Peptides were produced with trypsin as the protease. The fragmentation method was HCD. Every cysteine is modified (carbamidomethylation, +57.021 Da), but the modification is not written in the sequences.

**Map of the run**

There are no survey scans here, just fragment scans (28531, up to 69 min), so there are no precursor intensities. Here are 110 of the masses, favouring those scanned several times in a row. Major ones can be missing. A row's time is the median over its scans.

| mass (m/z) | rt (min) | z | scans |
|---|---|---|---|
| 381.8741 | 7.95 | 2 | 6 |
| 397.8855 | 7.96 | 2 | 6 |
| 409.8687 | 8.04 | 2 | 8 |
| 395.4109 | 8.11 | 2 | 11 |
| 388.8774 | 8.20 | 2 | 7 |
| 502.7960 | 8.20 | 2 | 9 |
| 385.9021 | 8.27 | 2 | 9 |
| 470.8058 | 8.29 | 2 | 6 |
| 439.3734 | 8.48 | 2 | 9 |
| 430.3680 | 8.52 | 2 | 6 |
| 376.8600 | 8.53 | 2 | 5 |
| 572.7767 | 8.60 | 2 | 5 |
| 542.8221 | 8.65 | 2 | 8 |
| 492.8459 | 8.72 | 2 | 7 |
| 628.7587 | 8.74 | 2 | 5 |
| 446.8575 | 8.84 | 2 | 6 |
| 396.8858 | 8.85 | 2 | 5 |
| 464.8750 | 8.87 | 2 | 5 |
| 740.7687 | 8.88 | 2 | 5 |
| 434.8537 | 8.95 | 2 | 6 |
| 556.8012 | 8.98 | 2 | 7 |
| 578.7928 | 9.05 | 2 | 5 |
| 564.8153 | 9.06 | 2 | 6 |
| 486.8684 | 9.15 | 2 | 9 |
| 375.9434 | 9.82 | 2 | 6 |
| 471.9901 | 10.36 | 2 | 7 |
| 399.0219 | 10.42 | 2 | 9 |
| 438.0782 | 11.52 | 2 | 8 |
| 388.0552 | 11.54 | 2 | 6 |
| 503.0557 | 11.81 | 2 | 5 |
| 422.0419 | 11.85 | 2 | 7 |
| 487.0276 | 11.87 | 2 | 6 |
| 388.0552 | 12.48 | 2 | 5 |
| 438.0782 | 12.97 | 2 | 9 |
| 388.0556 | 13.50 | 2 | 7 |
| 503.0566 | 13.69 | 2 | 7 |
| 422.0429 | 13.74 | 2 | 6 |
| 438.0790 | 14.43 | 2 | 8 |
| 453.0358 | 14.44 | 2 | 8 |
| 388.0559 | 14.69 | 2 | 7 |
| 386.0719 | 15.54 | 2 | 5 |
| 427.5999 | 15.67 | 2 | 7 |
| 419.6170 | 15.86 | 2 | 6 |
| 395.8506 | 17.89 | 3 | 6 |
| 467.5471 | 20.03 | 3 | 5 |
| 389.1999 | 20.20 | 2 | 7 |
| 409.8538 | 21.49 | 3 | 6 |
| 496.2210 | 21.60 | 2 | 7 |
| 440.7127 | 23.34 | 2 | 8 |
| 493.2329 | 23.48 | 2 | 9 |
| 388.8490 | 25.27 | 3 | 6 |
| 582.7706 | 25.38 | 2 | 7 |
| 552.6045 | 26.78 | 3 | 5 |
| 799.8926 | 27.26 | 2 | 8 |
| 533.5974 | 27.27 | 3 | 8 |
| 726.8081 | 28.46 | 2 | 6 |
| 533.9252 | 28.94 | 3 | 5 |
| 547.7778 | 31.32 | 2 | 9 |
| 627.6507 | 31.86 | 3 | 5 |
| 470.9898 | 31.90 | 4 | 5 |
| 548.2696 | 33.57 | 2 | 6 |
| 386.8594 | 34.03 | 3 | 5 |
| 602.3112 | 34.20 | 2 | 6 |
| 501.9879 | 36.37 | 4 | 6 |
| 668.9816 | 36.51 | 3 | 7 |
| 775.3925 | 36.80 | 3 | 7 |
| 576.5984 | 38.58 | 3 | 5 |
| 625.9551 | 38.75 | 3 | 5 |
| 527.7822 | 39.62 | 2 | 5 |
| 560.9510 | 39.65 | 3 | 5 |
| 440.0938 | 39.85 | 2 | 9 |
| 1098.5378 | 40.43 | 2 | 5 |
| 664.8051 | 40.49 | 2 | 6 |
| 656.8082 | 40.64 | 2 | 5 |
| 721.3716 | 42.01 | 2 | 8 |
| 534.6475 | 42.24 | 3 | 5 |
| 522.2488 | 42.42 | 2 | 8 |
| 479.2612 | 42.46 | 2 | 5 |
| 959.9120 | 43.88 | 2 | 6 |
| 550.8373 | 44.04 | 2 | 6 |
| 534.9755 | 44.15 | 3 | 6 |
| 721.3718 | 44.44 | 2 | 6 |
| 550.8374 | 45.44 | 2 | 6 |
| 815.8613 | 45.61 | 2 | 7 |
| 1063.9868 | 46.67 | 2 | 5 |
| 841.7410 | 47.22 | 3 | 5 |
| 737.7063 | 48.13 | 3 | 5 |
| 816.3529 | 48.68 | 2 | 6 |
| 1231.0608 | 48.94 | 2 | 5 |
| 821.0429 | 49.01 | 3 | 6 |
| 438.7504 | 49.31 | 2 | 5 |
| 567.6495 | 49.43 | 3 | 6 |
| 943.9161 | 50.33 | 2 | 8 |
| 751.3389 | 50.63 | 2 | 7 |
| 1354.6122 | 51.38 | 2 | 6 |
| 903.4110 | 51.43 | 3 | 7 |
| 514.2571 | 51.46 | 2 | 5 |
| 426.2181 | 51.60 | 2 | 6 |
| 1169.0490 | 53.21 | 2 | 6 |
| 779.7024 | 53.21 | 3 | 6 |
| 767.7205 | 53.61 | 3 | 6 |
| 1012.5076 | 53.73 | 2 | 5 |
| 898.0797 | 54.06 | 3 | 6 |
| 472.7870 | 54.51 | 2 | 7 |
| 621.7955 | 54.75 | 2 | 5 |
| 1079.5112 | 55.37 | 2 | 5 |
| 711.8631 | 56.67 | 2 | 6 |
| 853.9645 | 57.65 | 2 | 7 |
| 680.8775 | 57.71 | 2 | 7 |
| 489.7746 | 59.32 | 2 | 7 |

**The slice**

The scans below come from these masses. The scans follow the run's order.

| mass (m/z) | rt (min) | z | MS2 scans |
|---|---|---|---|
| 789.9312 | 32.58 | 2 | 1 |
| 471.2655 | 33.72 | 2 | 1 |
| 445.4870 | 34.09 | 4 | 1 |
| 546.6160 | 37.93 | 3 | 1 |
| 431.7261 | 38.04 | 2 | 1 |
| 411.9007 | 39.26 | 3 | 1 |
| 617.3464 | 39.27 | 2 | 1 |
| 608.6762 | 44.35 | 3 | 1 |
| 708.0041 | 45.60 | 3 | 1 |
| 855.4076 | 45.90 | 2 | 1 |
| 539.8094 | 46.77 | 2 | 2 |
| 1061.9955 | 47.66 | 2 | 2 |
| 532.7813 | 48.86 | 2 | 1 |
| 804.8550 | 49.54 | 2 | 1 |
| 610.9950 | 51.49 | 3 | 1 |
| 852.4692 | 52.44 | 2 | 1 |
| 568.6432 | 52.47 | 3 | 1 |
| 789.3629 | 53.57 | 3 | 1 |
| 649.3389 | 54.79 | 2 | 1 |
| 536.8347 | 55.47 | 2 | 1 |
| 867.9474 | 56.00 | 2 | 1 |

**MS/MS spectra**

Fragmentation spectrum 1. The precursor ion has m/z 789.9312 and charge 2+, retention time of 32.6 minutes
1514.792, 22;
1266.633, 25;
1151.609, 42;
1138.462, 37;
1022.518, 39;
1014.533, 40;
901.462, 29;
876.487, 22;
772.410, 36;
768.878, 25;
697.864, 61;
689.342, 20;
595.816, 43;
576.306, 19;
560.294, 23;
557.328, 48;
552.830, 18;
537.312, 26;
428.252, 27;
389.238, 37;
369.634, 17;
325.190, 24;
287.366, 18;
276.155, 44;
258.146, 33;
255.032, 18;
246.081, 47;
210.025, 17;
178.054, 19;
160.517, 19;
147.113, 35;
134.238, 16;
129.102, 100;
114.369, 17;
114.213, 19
Marked peaks:
  147.113 y1 +K
  276.155 y2 +E
  389.238 y3 +L
  557.328 y5 +PA
  772.410 y7 +TN
  901.462 y8 +E
  1014.533 y9 +L
  1151.609 y10 +H
  576.306 y10^2
  1266.633 y11 +D
  697.864 y12^2 +K
  428.252 b4
  1022.518 b9
  560.294 b10^2 +P
  595.816 b11^2 +A
  129.102 y1-H2O
  258.146 y2-H2O
Best candidate: AIKDHLETNPALEK (99%)

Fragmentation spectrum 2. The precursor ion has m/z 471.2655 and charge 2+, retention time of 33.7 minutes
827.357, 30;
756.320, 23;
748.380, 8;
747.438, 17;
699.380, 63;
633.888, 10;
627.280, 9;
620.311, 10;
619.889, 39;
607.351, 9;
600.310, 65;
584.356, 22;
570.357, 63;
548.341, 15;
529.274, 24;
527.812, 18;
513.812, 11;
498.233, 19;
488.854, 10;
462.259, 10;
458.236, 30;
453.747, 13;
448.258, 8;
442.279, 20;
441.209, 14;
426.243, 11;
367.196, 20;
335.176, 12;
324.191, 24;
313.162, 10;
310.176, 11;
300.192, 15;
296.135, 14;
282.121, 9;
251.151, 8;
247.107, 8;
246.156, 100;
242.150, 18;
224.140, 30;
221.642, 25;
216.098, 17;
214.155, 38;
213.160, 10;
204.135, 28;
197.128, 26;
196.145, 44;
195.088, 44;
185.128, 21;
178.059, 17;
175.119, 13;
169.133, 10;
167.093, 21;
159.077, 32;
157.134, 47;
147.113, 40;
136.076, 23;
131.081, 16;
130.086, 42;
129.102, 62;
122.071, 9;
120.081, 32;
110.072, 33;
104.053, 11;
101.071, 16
Marked peaks:
  147.113 y1 +K
  204.135 y2 +G
  335.176 y3 +M
  448.258 y4 +L
  747.438 y7 +SIV
  195.088 b2 +GH
  282.121 b3 +S
  607.351 b6 +IVL
  129.102 y1-H2O
  130.086 y1-NH3
  167.093 a2
  462.259 precursor-H2O^2
  104.053 immonium M
  110.072 immonium H
Best candidate: GHSIVLMGK (90%)
Probable second peptide in the scan: QLVAAPDAR, charge 2, m/z 470.76; its peaks: y1 175.119, b2 242.150, y2 246.156, y4 458.236, y5 529.274, y6 600.310, y7 699.380

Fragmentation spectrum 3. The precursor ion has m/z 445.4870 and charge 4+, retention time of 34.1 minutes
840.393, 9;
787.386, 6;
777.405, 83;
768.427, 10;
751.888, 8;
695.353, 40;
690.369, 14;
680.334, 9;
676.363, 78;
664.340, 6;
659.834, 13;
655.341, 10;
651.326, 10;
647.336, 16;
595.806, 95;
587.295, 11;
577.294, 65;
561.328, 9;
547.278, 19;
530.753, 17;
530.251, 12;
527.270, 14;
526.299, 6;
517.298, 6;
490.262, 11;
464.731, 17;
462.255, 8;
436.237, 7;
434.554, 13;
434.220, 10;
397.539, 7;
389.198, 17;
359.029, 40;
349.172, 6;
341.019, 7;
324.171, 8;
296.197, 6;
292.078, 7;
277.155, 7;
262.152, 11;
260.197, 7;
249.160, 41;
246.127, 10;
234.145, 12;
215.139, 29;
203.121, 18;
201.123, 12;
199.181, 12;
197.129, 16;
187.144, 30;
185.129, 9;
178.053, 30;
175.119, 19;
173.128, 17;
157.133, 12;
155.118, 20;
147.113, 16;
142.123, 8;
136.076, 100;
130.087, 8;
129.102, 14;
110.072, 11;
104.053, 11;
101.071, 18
Marked peaks:
  175.119 y1 +R
  527.270 y4 +SQH
  840.393 y7 +PTD
  547.278 y9^2 +PR
  595.806 y10^2 +P
  397.539 y10^3
  659.834 y11^2 +Q
  695.353 y12^2 +A
  751.888 y13^2 +L
  277.155 b2 +YL
  587.295 y10-NH3^2
  651.326 y11-NH3^2
  249.160 a2
  664.340 int(PPRPTD)
  101.071 immonium Q
  110.072 immonium H
  136.076 immonium Y
Best candidate: YLLAQPPRPTDSQHR (99%)
Probable second peptide in the scan: ITVSVESR, charge 2, m/z 445.75; its peaks: b2 215.139, y2 262.152, y4 490.262, y5 577.294, y6 676.363, y7 777.405

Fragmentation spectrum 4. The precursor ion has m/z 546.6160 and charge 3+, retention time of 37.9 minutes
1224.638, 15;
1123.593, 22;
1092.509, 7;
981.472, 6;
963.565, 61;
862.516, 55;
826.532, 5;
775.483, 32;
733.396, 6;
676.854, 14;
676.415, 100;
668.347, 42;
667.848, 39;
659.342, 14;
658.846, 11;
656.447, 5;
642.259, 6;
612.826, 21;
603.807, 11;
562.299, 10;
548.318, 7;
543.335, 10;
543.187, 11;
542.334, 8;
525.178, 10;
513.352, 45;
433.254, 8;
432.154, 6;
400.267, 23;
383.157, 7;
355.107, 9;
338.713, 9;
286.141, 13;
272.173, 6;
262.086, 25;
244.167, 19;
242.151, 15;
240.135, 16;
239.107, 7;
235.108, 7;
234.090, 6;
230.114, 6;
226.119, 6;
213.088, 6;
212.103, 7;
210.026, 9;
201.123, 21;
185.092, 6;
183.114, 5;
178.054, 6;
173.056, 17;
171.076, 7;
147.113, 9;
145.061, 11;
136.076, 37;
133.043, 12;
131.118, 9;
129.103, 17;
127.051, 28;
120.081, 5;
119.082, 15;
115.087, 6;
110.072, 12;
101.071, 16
Marked peaks:
  147.113 y1 +K
  244.167 y2 +P
  400.267 y3 +R
  513.352 y4 +L
  676.415 y5 +Y
  338.713 y5^2
  775.483 y6 +V
  862.516 y7 +S
  963.565 y8 +T
  1123.593 y9 +C
  562.299 y9^2
  1224.638 y10 +T
  612.826 y10^2
  676.854 y11^2 +Q
  733.396 y12^2 +I
  173.056 b2 +GD
  286.141 b3 +I
  129.103 y1-H2O
  667.848 y11-H2O^2
  668.347 y11-NH3^2
  145.061 a2
  212.103 int(QT-H2O)
  230.114 int(QT)
  234.090 int(TC-CO)
  242.151 int(IQ)
  262.086 int(TC)
  433.254 int(YLR)
  101.071 immonium Q
  133.043 immonium C(cam)
  136.076 immonium Y
Best candidate: GDIQTCTSVYLRPK (99%)

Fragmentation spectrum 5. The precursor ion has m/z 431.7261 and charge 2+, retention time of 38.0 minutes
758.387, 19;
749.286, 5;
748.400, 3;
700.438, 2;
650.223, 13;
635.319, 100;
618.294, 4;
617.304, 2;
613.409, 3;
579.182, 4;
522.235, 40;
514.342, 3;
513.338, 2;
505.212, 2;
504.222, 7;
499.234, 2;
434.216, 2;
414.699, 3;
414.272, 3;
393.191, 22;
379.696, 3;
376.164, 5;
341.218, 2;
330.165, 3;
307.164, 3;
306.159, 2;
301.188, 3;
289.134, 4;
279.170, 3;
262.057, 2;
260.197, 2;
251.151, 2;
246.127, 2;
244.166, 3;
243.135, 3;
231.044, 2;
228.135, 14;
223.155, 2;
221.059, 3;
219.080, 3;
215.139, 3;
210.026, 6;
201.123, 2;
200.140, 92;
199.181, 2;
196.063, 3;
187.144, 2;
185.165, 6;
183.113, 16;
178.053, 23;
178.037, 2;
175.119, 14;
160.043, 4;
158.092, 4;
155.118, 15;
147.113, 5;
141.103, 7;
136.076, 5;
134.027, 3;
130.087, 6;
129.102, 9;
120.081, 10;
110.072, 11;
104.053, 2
Marked peaks:
  175.119 y1 +R
  306.159 y2 +M
  393.191 y3 +S
  522.235 y4 +E
  635.319 y5 +I
  748.400 y6 +I
  228.135 b2 +NI
  341.218 b3 +I
  158.092 y1-NH3
  289.134 y2-NH3
  376.164 y3-NH3
  504.222 y4-H2O
  505.212 y4-NH3
  617.304 y5-H2O
  618.294 y5-NH3
  200.140 a2
  215.139 int(IE-CO)
  219.080 int(SM)
  243.135 int(IE)
  330.165 int(IES)
  104.053 immonium M
Best candidate: NIIESMR (99%)

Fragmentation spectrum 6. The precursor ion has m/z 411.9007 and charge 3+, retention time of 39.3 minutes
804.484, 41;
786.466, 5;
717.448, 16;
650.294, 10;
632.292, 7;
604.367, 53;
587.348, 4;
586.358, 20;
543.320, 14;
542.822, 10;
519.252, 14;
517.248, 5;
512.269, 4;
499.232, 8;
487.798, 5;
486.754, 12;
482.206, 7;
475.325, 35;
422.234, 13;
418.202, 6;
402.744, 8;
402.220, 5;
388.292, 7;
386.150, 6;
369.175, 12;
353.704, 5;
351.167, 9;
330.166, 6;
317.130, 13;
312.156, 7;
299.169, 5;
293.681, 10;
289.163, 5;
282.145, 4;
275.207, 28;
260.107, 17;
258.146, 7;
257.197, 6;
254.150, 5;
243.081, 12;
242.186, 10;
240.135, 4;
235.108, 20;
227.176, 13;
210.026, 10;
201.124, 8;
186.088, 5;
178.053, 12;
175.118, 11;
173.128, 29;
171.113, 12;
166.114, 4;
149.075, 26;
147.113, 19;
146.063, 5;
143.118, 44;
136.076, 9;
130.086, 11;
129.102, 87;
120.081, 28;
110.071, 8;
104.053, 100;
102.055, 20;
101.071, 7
Marked peaks:
  147.113 y1 +K
  275.207 y2 +K
  388.292 y3 +L
  475.325 y4 +S
  604.367 y5 +E
  717.448 y6 +I
  804.484 y7 +S
  402.744 y7^2
  487.798 y9^2 +GL
  260.107 b2 +MQ
  317.130 b3 +G
  517.248 b5 +LS
  129.102 y1-H2O
  130.086 y1-NH3
  257.197 y2-H2O
  586.358 y5-H2O
  293.681 y5-H2O^2
  786.466 y7-H2O
  542.822 y10-H2O^2
  543.320 y10-NH3^2
  243.081 b2-NH3
  499.232 b5-H2O
  143.118 int(GL-CO)
  171.113 int(GL)
  173.128 int(LS-CO)
  186.088 int(QG)
  201.124 int(LS)
  240.135 int(GLS-H2O)
  242.186 int(LK)
  258.146 int(GLS)
  299.169 int(QGL)
  312.156 int(SIE-H2O)
  330.166 int(SIE)
  101.071 immonium Q
  102.055 immonium E
  104.053 immonium M
Best candidate: MQGLSIESLKK (99%)

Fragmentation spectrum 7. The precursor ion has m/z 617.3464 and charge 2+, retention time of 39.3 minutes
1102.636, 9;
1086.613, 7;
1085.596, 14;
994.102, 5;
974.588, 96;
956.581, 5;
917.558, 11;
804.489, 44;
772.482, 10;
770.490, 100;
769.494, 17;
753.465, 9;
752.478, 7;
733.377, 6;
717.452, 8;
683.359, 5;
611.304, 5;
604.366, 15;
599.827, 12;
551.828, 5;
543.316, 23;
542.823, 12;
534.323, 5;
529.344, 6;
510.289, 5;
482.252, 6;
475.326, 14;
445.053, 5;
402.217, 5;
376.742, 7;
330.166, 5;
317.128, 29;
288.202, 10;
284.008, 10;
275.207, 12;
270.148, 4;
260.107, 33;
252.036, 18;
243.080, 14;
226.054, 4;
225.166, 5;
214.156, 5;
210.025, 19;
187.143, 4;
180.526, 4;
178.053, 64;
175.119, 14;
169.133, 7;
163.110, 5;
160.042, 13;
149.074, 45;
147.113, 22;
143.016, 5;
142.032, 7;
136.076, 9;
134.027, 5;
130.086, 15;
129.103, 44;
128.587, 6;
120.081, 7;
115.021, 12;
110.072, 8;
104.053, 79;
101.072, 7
Same neutral mass as scan 6, in a different charge state and at about the same time. The peaks in common include that scan's b2, b3, y1, y2, y4, y5, y6 and y7.
Marked peaks:
  147.113 y1 +K
  275.207 y2 +K
  475.326 y4 +SL
  604.366 y5 +E
  717.452 y6 +I
  804.489 y7 +S
  917.558 y8 +L
  974.588 y9 +G
  1102.636 y10 +Q
  551.828 y10^2
  260.107 b2 +MQ
  317.128 b3 +G
  129.103 y1-H2O
  130.086 y1-NH3
  956.581 y9-H2O
  542.823 y10-H2O^2
  543.316 y10-NH3^2
  243.080 b2-NH3
  330.166 int(SIE)
  101.072 immonium Q
  104.053 immonium M
Best candidate: MQGLSIESLKK (99%)

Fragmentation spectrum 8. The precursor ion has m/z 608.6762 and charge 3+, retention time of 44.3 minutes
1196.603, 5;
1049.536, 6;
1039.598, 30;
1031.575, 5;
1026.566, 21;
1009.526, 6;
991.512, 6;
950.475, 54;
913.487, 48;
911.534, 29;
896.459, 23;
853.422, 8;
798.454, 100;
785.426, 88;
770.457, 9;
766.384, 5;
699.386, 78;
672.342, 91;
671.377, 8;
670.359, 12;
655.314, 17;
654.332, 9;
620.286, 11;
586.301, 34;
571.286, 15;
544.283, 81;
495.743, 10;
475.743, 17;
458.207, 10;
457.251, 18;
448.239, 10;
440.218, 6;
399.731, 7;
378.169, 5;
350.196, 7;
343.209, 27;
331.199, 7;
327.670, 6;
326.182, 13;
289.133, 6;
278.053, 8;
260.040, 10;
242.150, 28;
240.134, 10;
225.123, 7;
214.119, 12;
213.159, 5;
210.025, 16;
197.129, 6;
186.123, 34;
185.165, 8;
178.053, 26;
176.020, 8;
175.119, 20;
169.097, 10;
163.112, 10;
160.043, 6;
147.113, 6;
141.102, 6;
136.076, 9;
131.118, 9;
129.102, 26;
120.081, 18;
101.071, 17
Marked peaks:
  175.119 y1 +R
  343.209 y3 +PA
  457.251 y4 +N
  544.283 y5 +S
  672.342 y6 +Q
  785.426 y7 +L
  913.487 y8 +Q
  1026.566 y9 +L
  586.301 b6
  699.386 b7 +I
  350.196 b7^2
  798.454 b8 +V
  399.731 b8^2
  911.534 b9 +L
  1039.598 b10 +Q
  326.182 y3-NH3
  654.332 y6-H2O
  655.314 y6-NH3
  327.670 y6-H2O^2
  896.459 y8-NH3
  448.239 y8-H2O^2
  770.457 a8
  141.102 int(PA-CO)
  169.097 int(PA)
  185.165 int(IV-CO)
  213.159 int(IV)
  240.134 int(PAA)
  242.150 int(LQ)
  458.207 int(PAASM)
  571.286 int(PAASMI)
  101.071 immonium Q
Best candidate: KPAASMIVLQLQSNPAR (99%)

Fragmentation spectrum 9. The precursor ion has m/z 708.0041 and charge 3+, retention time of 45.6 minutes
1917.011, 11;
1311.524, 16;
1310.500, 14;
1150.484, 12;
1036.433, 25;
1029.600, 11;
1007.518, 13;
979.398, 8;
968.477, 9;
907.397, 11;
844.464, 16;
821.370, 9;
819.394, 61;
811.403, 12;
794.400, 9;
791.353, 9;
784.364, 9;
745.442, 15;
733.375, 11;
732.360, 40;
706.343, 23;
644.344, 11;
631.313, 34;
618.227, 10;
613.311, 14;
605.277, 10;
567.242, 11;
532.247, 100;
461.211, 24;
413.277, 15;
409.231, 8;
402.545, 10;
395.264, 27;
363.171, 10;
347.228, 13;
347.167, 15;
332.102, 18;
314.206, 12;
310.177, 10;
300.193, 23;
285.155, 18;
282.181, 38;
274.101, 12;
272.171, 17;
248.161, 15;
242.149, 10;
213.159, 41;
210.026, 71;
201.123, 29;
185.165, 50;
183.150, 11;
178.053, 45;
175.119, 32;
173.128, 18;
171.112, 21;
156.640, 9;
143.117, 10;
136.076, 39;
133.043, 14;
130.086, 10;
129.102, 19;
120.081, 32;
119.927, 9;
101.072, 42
Marked peaks:
  175.119 y1 +R
  347.167 y3 +GD
  461.211 y4 +N
  532.247 y5 +A
  631.313 y6 +V
  732.360 y7 +T
  819.394 y8 +S
  1036.433 y10 +GC
  1150.484 y11 +N
  1310.500 y12 +C
  213.159 b2 +VL
  300.193 b3 +S
  413.277 b4 +I
  613.311 y6-H2O
  567.242 y11-NH3^2
  282.181 b3-H2O
  395.264 b4-H2O
  185.165 a2
  143.117 int(VA-CO)
  171.112 int(VA)
  173.128 int(LS-CO)
  201.123 int(LS)
  285.155 int(VAN)
  314.206 int(LSI)
  332.102 int(CNG)
  101.072 immonium Q
  133.043 immonium C(cam)
Best candidate: VLSILSAQCNGCSTVANGDR (99%)

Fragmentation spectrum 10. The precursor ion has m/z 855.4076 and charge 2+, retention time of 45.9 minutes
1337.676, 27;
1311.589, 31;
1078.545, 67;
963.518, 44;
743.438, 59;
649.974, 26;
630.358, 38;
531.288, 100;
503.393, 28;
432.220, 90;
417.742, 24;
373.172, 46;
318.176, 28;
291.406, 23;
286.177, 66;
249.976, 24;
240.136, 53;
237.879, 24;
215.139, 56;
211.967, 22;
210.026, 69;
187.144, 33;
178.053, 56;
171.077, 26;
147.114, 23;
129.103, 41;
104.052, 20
Marked peaks:
  147.114 y1 +K
  318.176 y3 +GN
  432.220 y4 +N
  531.288 y5 +V
  630.358 y6 +V
  743.438 y7 +L
  963.518 y9 +GY
  1078.545 y10 +D
  1337.676 y12 +MQ
  373.172 b4
  129.103 y1-H2O
  240.136 b3-H2O
  104.052 immonium M
Best candidate: GTVDMQDGYLVVNGNK (99%)

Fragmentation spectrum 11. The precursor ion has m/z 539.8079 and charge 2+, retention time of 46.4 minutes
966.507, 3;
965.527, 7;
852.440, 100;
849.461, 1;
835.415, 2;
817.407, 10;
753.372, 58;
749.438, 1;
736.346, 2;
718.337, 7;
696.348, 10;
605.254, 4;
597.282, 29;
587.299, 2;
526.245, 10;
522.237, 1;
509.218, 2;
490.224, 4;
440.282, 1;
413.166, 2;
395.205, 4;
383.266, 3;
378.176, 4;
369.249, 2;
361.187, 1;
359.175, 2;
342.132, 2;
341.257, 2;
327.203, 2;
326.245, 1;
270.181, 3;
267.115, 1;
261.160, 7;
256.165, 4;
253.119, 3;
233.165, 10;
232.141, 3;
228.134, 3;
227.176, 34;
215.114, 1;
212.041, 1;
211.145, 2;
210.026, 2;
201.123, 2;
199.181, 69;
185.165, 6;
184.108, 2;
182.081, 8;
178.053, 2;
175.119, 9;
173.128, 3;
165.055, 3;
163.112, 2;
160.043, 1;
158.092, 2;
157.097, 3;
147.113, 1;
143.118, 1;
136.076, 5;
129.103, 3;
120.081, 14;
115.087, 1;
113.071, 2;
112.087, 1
Marked peaks:
  175.119 y1 +R
  232.141 y2 +G
  395.205 y3 +Y
  526.245 y4 +M
  597.282 y5 +A
  696.348 y6 +V
  753.372 y7 +G
  852.440 y8 +V
  965.527 y9 +I
  227.176 b2 +II
  326.245 b3 +V
  383.266 b4 +G
  158.092 y1-NH3
  215.114 y2-NH3
  378.176 y3-NH3
  509.218 y4-NH3
  736.346 y7-NH3
  835.415 y8-NH3
  199.181 a2
  129.103 int(VG-CO)
  157.097 int(VG)
  228.134 int(GVA)
  256.165 int(VGV)
  270.181 int(IVG)
  327.203 int(VGVA)
  359.175 int(GVAM)
  369.249 int(IVGV)
  112.087 immonium R-NH3
  136.076 immonium Y
Best candidate: IIVGVAMYGR (99%)

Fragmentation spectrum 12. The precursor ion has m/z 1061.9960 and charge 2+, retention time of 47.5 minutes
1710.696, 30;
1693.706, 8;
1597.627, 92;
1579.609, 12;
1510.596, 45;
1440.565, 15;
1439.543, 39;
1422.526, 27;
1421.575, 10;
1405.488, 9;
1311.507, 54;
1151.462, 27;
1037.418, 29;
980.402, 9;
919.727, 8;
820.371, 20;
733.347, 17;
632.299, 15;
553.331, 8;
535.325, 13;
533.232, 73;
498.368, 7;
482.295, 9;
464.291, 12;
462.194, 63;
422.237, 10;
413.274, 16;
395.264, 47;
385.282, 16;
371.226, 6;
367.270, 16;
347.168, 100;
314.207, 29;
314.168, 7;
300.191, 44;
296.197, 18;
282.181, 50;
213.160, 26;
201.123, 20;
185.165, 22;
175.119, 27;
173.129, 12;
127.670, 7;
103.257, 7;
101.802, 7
Compared with scan 9, this peptide measures about 0.99 Da heavier. Recurring here: that scan's b2, b3, b4, y1 and y3. Shifted by that mass: that scan's y4 to 462.194, y5 to 533.232, y6 to 632.299, y7 to 733.347, y8 to 820.371.
Marked peaks:
  175.119 y1 +R
  347.168 y3 +GD
  462.194 y4 +N[+0.9840]
  533.232 y5 +A
  632.299 y6 +V
  733.347 y7 +T
  820.371 y8 +S
  980.402 y9 +C
  1037.418 y10 +G
  1151.462 y11 +N
  1311.507 y12 +C
  1439.543 y13 +Q
  1510.596 y14 +A
  1597.627 y15 +S
  1710.696 y16 +L
  213.160 b2 +VL
  300.191 b3 +S
  413.274 b4 +I
  1421.575 y13-H2O
  1422.526 y13-NH3
  1579.609 y15-H2O
  1693.706 y16-NH3
  282.181 b3-H2O
  395.264 b4-H2O
  185.165 a2
  385.282 a4
  173.129 int(LS-CO)
  201.123 int(LS)
  296.197 int(LSI-H2O)
  314.207 int(LSI)
Best candidate: VLSILSAQCNGCSTVAN[+0.9840]GDR (99%)

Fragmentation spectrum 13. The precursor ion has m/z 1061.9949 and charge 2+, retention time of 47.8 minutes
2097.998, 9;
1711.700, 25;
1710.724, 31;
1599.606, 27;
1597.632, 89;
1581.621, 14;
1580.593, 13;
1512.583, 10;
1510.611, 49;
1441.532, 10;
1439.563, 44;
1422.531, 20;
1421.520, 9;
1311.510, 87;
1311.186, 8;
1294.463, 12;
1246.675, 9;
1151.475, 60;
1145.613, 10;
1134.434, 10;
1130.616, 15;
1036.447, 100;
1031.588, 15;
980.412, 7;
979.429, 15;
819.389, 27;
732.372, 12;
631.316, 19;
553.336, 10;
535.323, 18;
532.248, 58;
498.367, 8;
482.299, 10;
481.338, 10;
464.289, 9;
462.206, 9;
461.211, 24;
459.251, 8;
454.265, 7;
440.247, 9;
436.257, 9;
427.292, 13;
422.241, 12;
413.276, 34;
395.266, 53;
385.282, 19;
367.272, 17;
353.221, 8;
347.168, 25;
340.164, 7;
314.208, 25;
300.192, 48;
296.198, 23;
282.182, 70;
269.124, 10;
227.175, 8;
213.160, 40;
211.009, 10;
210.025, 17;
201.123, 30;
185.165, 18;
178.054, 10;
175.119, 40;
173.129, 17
The same precursor as scan 12 and at about the same time. A modification may sit on another residue here, which would move the fragments between the two sites. The peaks in common include scan 12's y1, y3, y11, y12, y13, y14, y15 and y16.
Marked peaks:
  175.119 y1 +R
  347.168 y3 +GD
  461.211 y4 +N
  532.248 y5 +A
  631.316 y6 +V
  732.372 y7 +T
  819.389 y8 +S
  979.429 y9 +C
  1036.447 y10 +G
  1151.475 y11 +N[+0.9840]
  1311.510 y12 +C
  1439.563 y13 +Q
  1510.611 y14 +A
  1597.632 y15 +S
  1710.724 y16 +L
  213.160 b2 +VL
  300.192 b3 +S
  413.276 b4 +I
  1422.531 y13-NH3
  1580.593 y15-NH3
  282.182 b3-H2O
  395.266 b4-H2O
  185.165 a2
  385.282 a4
  173.129 int(LS-CO)
  201.123 int(LS)
  227.175 int(IL)
  296.198 int(LSI-H2O)
  314.208 int(LSI)
  427.292 int(LSIL)
Best candidate: VLSILSAQCN[+0.9840]GCSTVANGDR (99%)

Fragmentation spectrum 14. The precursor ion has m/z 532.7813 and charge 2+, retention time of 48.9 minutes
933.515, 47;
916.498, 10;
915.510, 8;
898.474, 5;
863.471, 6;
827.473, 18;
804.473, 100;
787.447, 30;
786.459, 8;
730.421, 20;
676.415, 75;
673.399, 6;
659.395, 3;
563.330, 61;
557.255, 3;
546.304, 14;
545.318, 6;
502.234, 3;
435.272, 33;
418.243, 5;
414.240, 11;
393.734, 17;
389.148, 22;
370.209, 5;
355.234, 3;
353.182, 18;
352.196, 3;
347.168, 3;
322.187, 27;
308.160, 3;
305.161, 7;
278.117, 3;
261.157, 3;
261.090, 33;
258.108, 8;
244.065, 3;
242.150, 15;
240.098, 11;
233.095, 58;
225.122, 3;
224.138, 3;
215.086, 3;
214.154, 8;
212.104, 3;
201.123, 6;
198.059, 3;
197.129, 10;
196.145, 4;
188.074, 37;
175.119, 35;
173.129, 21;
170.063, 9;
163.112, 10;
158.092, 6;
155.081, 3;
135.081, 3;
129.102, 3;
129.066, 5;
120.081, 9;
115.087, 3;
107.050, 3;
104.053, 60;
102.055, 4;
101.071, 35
Marked peaks:
  175.119 y1 +R
  322.187 y2 +F
  435.272 y3 +L
  563.330 y4 +Q
  676.415 y5 +L
  804.473 y6 +Q
  933.515 y7 +E
  261.090 b2 +ME
  389.148 b3 +Q
  502.234 b4 +L
  158.092 y1-NH3
  305.161 y2-NH3
  418.243 y3-NH3
  545.318 y4-H2O
  546.304 y4-NH3
  787.447 y6-NH3
  915.510 y7-H2O
  233.095 a2
  214.154 int(QL-CO)
  240.098 int(EQ-H2O)
  242.150 int(QL)
  258.108 int(EQ)
  261.157 int(LF)
  355.234 int(LQL)
  370.209 int(QLQ)
  101.071 immonium Q
  102.055 immonium E
  104.053 immonium M
  120.081 immonium F
Best candidate: MEQLQLFR (99%)

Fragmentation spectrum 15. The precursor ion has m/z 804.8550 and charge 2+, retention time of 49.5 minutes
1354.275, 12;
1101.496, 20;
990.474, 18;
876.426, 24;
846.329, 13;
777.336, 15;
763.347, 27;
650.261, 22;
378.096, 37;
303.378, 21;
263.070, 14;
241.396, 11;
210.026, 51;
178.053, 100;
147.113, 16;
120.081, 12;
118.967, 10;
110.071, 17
Marked peaks:
  147.113 y1 +K
  650.261 y6
  763.347 y7 +L
  876.426 y8 +L
  990.474 y9 +N
  263.070 b2 +M[+15.9949]D
  378.096 b3 +D
  1101.496 y10-NH3
Best candidate: M[+15.9949]DDIQNLLDSDDAK (99%)

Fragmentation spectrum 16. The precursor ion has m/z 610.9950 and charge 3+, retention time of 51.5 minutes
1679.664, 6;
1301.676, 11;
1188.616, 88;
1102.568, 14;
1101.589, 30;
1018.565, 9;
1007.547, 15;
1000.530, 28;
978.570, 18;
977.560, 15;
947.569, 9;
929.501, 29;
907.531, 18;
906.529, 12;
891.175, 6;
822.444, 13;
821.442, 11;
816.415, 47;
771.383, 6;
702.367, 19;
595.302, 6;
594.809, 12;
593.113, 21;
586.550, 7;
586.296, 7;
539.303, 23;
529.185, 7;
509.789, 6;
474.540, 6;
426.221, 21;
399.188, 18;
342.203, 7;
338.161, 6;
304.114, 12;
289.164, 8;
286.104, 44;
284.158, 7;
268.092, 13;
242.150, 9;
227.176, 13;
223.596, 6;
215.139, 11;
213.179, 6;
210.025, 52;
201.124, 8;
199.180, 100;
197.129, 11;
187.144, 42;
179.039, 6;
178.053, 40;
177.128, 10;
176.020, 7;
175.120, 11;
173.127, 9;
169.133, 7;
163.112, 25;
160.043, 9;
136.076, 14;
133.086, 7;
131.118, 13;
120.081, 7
Marked peaks:
  175.120 y1 +R
  289.164 y2 +N
  426.221 y3 +H
  539.303 y4 +L
  702.367 y5 +Y
  816.415 y6 +N
  929.501 y7 +I
  1000.530 y8 +A
  1101.589 y9 +T
  1188.616 y10 +S
  594.809 y10^2
  1301.676 y11 +I
  227.176 b2 +II
  342.203 b3 +D
  586.296 y10-NH3^2
  199.180 a2
  187.144 int(TI-CO)
  197.129 int(TI-H2O)
  201.124 int(IS)
  215.139 int(TI)
  286.104 int(DST-H2O)
  304.114 int(DST)
  136.076 immonium Y
Best candidate: IIDSTISTAINYLHNR (99%)

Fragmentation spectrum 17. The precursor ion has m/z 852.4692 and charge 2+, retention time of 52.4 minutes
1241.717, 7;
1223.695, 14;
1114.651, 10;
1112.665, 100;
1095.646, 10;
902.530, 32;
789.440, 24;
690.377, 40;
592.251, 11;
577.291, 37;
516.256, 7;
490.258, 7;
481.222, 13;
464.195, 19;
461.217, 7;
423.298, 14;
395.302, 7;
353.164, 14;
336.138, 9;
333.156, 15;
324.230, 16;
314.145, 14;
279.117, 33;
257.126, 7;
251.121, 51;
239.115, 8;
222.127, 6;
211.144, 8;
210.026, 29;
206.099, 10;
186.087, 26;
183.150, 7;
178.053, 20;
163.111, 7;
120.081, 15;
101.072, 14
Marked peaks:
  490.258 y4
  577.291 y5 +S
  690.377 y6 +L
  789.440 y7 +V
  902.530 y8 +L
  1112.665 y10 +PI
  279.117 b2 +MF
  336.138 b3 +G
  464.195 b4 +Q
  592.251 b5 +Q
  1095.646 y10-NH3
  1223.695 y11-NH3
  251.121 a2
  183.150 int(PI-CO)
  186.087 int(GQ)
  211.144 int(PI)
  257.126 int(QQ)
  314.145 int(GQQ)
  324.230 int(PIL)
  333.156 int(FGQ)
  423.298 int(PILV)
  461.217 int(FGQQ)
  101.072 immonium Q
  120.081 immonium F
Best candidate: MFGQQPILVLSQNTK (90%)

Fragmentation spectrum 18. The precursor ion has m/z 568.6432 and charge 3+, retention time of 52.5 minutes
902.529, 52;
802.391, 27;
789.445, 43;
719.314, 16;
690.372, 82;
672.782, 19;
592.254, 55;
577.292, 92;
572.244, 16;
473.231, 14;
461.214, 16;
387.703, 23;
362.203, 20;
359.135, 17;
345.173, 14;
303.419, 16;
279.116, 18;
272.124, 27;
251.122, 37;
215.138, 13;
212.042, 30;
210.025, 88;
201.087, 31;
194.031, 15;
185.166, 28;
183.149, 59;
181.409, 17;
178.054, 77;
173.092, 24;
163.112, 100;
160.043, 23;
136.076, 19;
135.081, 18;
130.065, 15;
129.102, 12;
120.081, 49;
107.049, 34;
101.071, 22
Same neutral mass as scan 17, at another charge and at about the same time. Shared peaks include scan 17's b2, b5, y5, y6, y7 and y8.
Marked peaks:
  362.203 y3 +NTK
  577.292 y5 +SQ
  690.372 y6 +L
  789.445 y7 +V
  902.529 y8 +L
  279.116 b2 +MF
  592.254 b5 +GQQ
  802.391 b7 +PI
  129.102 y1-H2O
  345.173 y3-NH3
  173.092 y3-NH3^2
  473.231 y4-NH3
  251.122 a2
  461.214 int(FGQQ)
  101.071 immonium Q
  120.081 immonium F
Best candidate: MFGQQPILVLSQNTK (99%)

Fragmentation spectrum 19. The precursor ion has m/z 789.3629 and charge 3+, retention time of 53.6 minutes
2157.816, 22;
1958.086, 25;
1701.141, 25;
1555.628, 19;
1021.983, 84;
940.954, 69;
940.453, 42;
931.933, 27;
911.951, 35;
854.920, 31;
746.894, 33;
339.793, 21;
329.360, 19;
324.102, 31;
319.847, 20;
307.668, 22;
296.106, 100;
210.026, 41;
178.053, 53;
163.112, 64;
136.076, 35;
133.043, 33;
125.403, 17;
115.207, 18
Marked peaks:
  746.894 y13^2
  854.920 y15^2 +TD
  911.951 y16^2 +N
  940.453 y17^2 +G
  1021.983 y18^2 +Y
  324.102 b2 +CY
  931.933 y17-NH3^2
  133.043 a1
  296.106 a2
  136.076 immonium Y
  940.954 y17^2+i
Best candidate: CYYGNTDAIIYVVDSADRDR (90%)

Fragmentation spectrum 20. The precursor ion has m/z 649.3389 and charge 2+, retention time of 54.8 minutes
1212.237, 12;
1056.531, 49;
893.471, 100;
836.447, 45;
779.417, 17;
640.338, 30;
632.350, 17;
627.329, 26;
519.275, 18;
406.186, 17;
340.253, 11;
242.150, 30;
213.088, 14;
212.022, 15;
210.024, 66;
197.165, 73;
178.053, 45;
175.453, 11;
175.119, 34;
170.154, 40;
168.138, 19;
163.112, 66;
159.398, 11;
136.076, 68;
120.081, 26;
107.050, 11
Marked peaks:
  175.119 y1 +R
  406.186 y3 +AC
  519.275 y4 +L
  632.350 y5 +L
  836.447 y7 +GF
  893.471 y8 +G
  1056.531 y9 +Y
  242.150 b3 +AGL
  779.417 b8
  640.338 precursor-H2O^2
  120.081 immonium F
  136.076 immonium Y
Best candidate: AGLYGGFLLACR (99%)

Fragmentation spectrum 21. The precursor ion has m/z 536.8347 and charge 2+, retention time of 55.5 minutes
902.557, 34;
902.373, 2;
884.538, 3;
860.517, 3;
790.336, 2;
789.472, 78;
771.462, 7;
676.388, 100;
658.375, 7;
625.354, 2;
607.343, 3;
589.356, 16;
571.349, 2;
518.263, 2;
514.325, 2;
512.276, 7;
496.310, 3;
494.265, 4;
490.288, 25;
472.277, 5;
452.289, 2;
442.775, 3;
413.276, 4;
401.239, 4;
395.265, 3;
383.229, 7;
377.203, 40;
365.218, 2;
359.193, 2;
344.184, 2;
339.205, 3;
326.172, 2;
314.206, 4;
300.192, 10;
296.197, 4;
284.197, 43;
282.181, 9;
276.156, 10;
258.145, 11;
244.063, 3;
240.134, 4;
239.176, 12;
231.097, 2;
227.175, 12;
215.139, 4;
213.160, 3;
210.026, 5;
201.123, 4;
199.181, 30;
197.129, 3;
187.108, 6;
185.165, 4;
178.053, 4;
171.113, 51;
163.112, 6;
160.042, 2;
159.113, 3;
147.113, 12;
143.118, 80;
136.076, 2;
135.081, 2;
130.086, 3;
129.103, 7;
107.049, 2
Marked peaks:
  147.113 y1 +K
  276.156 y2 +E
  377.203 y3 +T
  490.288 y4 +L
  589.356 y5 +V
  676.388 y6 +S
  789.472 y7 +L
  902.557 y8 +L
  171.113 b2 +GL
  284.197 b3 +L
  129.103 y1-H2O
  130.086 y1-NH3
  258.145 y2-H2O
  359.193 y3-H2O
  472.277 y4-H2O
  571.349 y5-H2O
  658.375 y6-H2O
  771.462 y7-H2O
  884.538 y8-H2O
  442.775 y8-H2O^2
  143.118 a2
  159.113 int(SV-CO)
  185.165 int(VL-CO)
  187.108 int(SV)
  197.129 int(LT-H2O)
  199.181 int(LL-CO)
  201.123 int(LS)
  213.160 int(VL)
  215.139 int(LT)
  227.175 int(LL)
  231.097 int(TE)
  282.181 int(LSV-H2O)
  296.197 int(LLS-H2O)
  300.192 int(LSV)
  314.206 int(LLS)
  326.172 int(LTE-H2O)
  344.184 int(LTE)
  401.239 int(SVLT)
  413.276 int(LLSV)
Best candidate: GLLLSVLTEK (99%)

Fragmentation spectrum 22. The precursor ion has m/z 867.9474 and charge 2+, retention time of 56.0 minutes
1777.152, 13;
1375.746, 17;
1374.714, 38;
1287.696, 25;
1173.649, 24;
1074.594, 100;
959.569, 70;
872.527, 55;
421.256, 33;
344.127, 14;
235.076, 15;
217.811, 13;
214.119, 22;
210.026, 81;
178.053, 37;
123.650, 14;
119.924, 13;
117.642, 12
Marked peaks:
  421.256 y3 +FVR
  872.527 y7
  959.569 y8 +S
  1074.594 y9 +D
  1173.649 y10 +V
  1287.696 y11 +N
  1374.714 y12 +S
  214.119 b2 +VN
  344.127 b3-NH3
  235.076 int(M[+15.9949]S)
Best candidate: VNM[+15.9949]SNVDSPLQIFVR (99%)

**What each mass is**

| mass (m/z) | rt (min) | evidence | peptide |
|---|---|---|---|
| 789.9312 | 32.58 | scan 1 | AIKDHLETNPALEK |
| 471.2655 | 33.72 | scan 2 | GHSIVLMGK |
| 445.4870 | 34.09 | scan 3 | YLLAQPPRPTDSQHR |
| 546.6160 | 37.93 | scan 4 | GDIQTCTSVYLRPK |
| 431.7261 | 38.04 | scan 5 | NIIESMR |
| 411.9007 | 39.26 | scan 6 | MQGLSIESLKK |
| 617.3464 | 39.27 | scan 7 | MQGLSIESLKK |
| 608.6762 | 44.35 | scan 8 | KPAASMIVLQLQSNPAR |
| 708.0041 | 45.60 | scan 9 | VLSILSAQCNGCSTVANGDR |
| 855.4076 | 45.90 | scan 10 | GTVDMQDGYLVVNGNK |
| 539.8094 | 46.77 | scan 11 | IIVGVAMYGR |
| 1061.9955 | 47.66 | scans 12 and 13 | VLSILSAQCN[+0.9840]GCSTVANGDR |
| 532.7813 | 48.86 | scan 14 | MEQLQLFR |
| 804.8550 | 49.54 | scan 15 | M[+15.9949]DDIQNLLDSDDAK |
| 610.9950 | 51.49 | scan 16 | IIDSTISTAINYLHNR |
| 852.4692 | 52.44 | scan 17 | MFGQQPILVLSQNTK |
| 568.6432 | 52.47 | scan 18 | MFGQQPILVLSQNTK |
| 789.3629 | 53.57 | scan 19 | CYYGNTDAIIYVVDSADRDR |
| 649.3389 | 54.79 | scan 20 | AGLYGGFLLACR |
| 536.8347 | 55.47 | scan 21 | GLLLSVLTEK |
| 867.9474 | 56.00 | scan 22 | VNM[+15.9949]SNVDSPLQIFVR |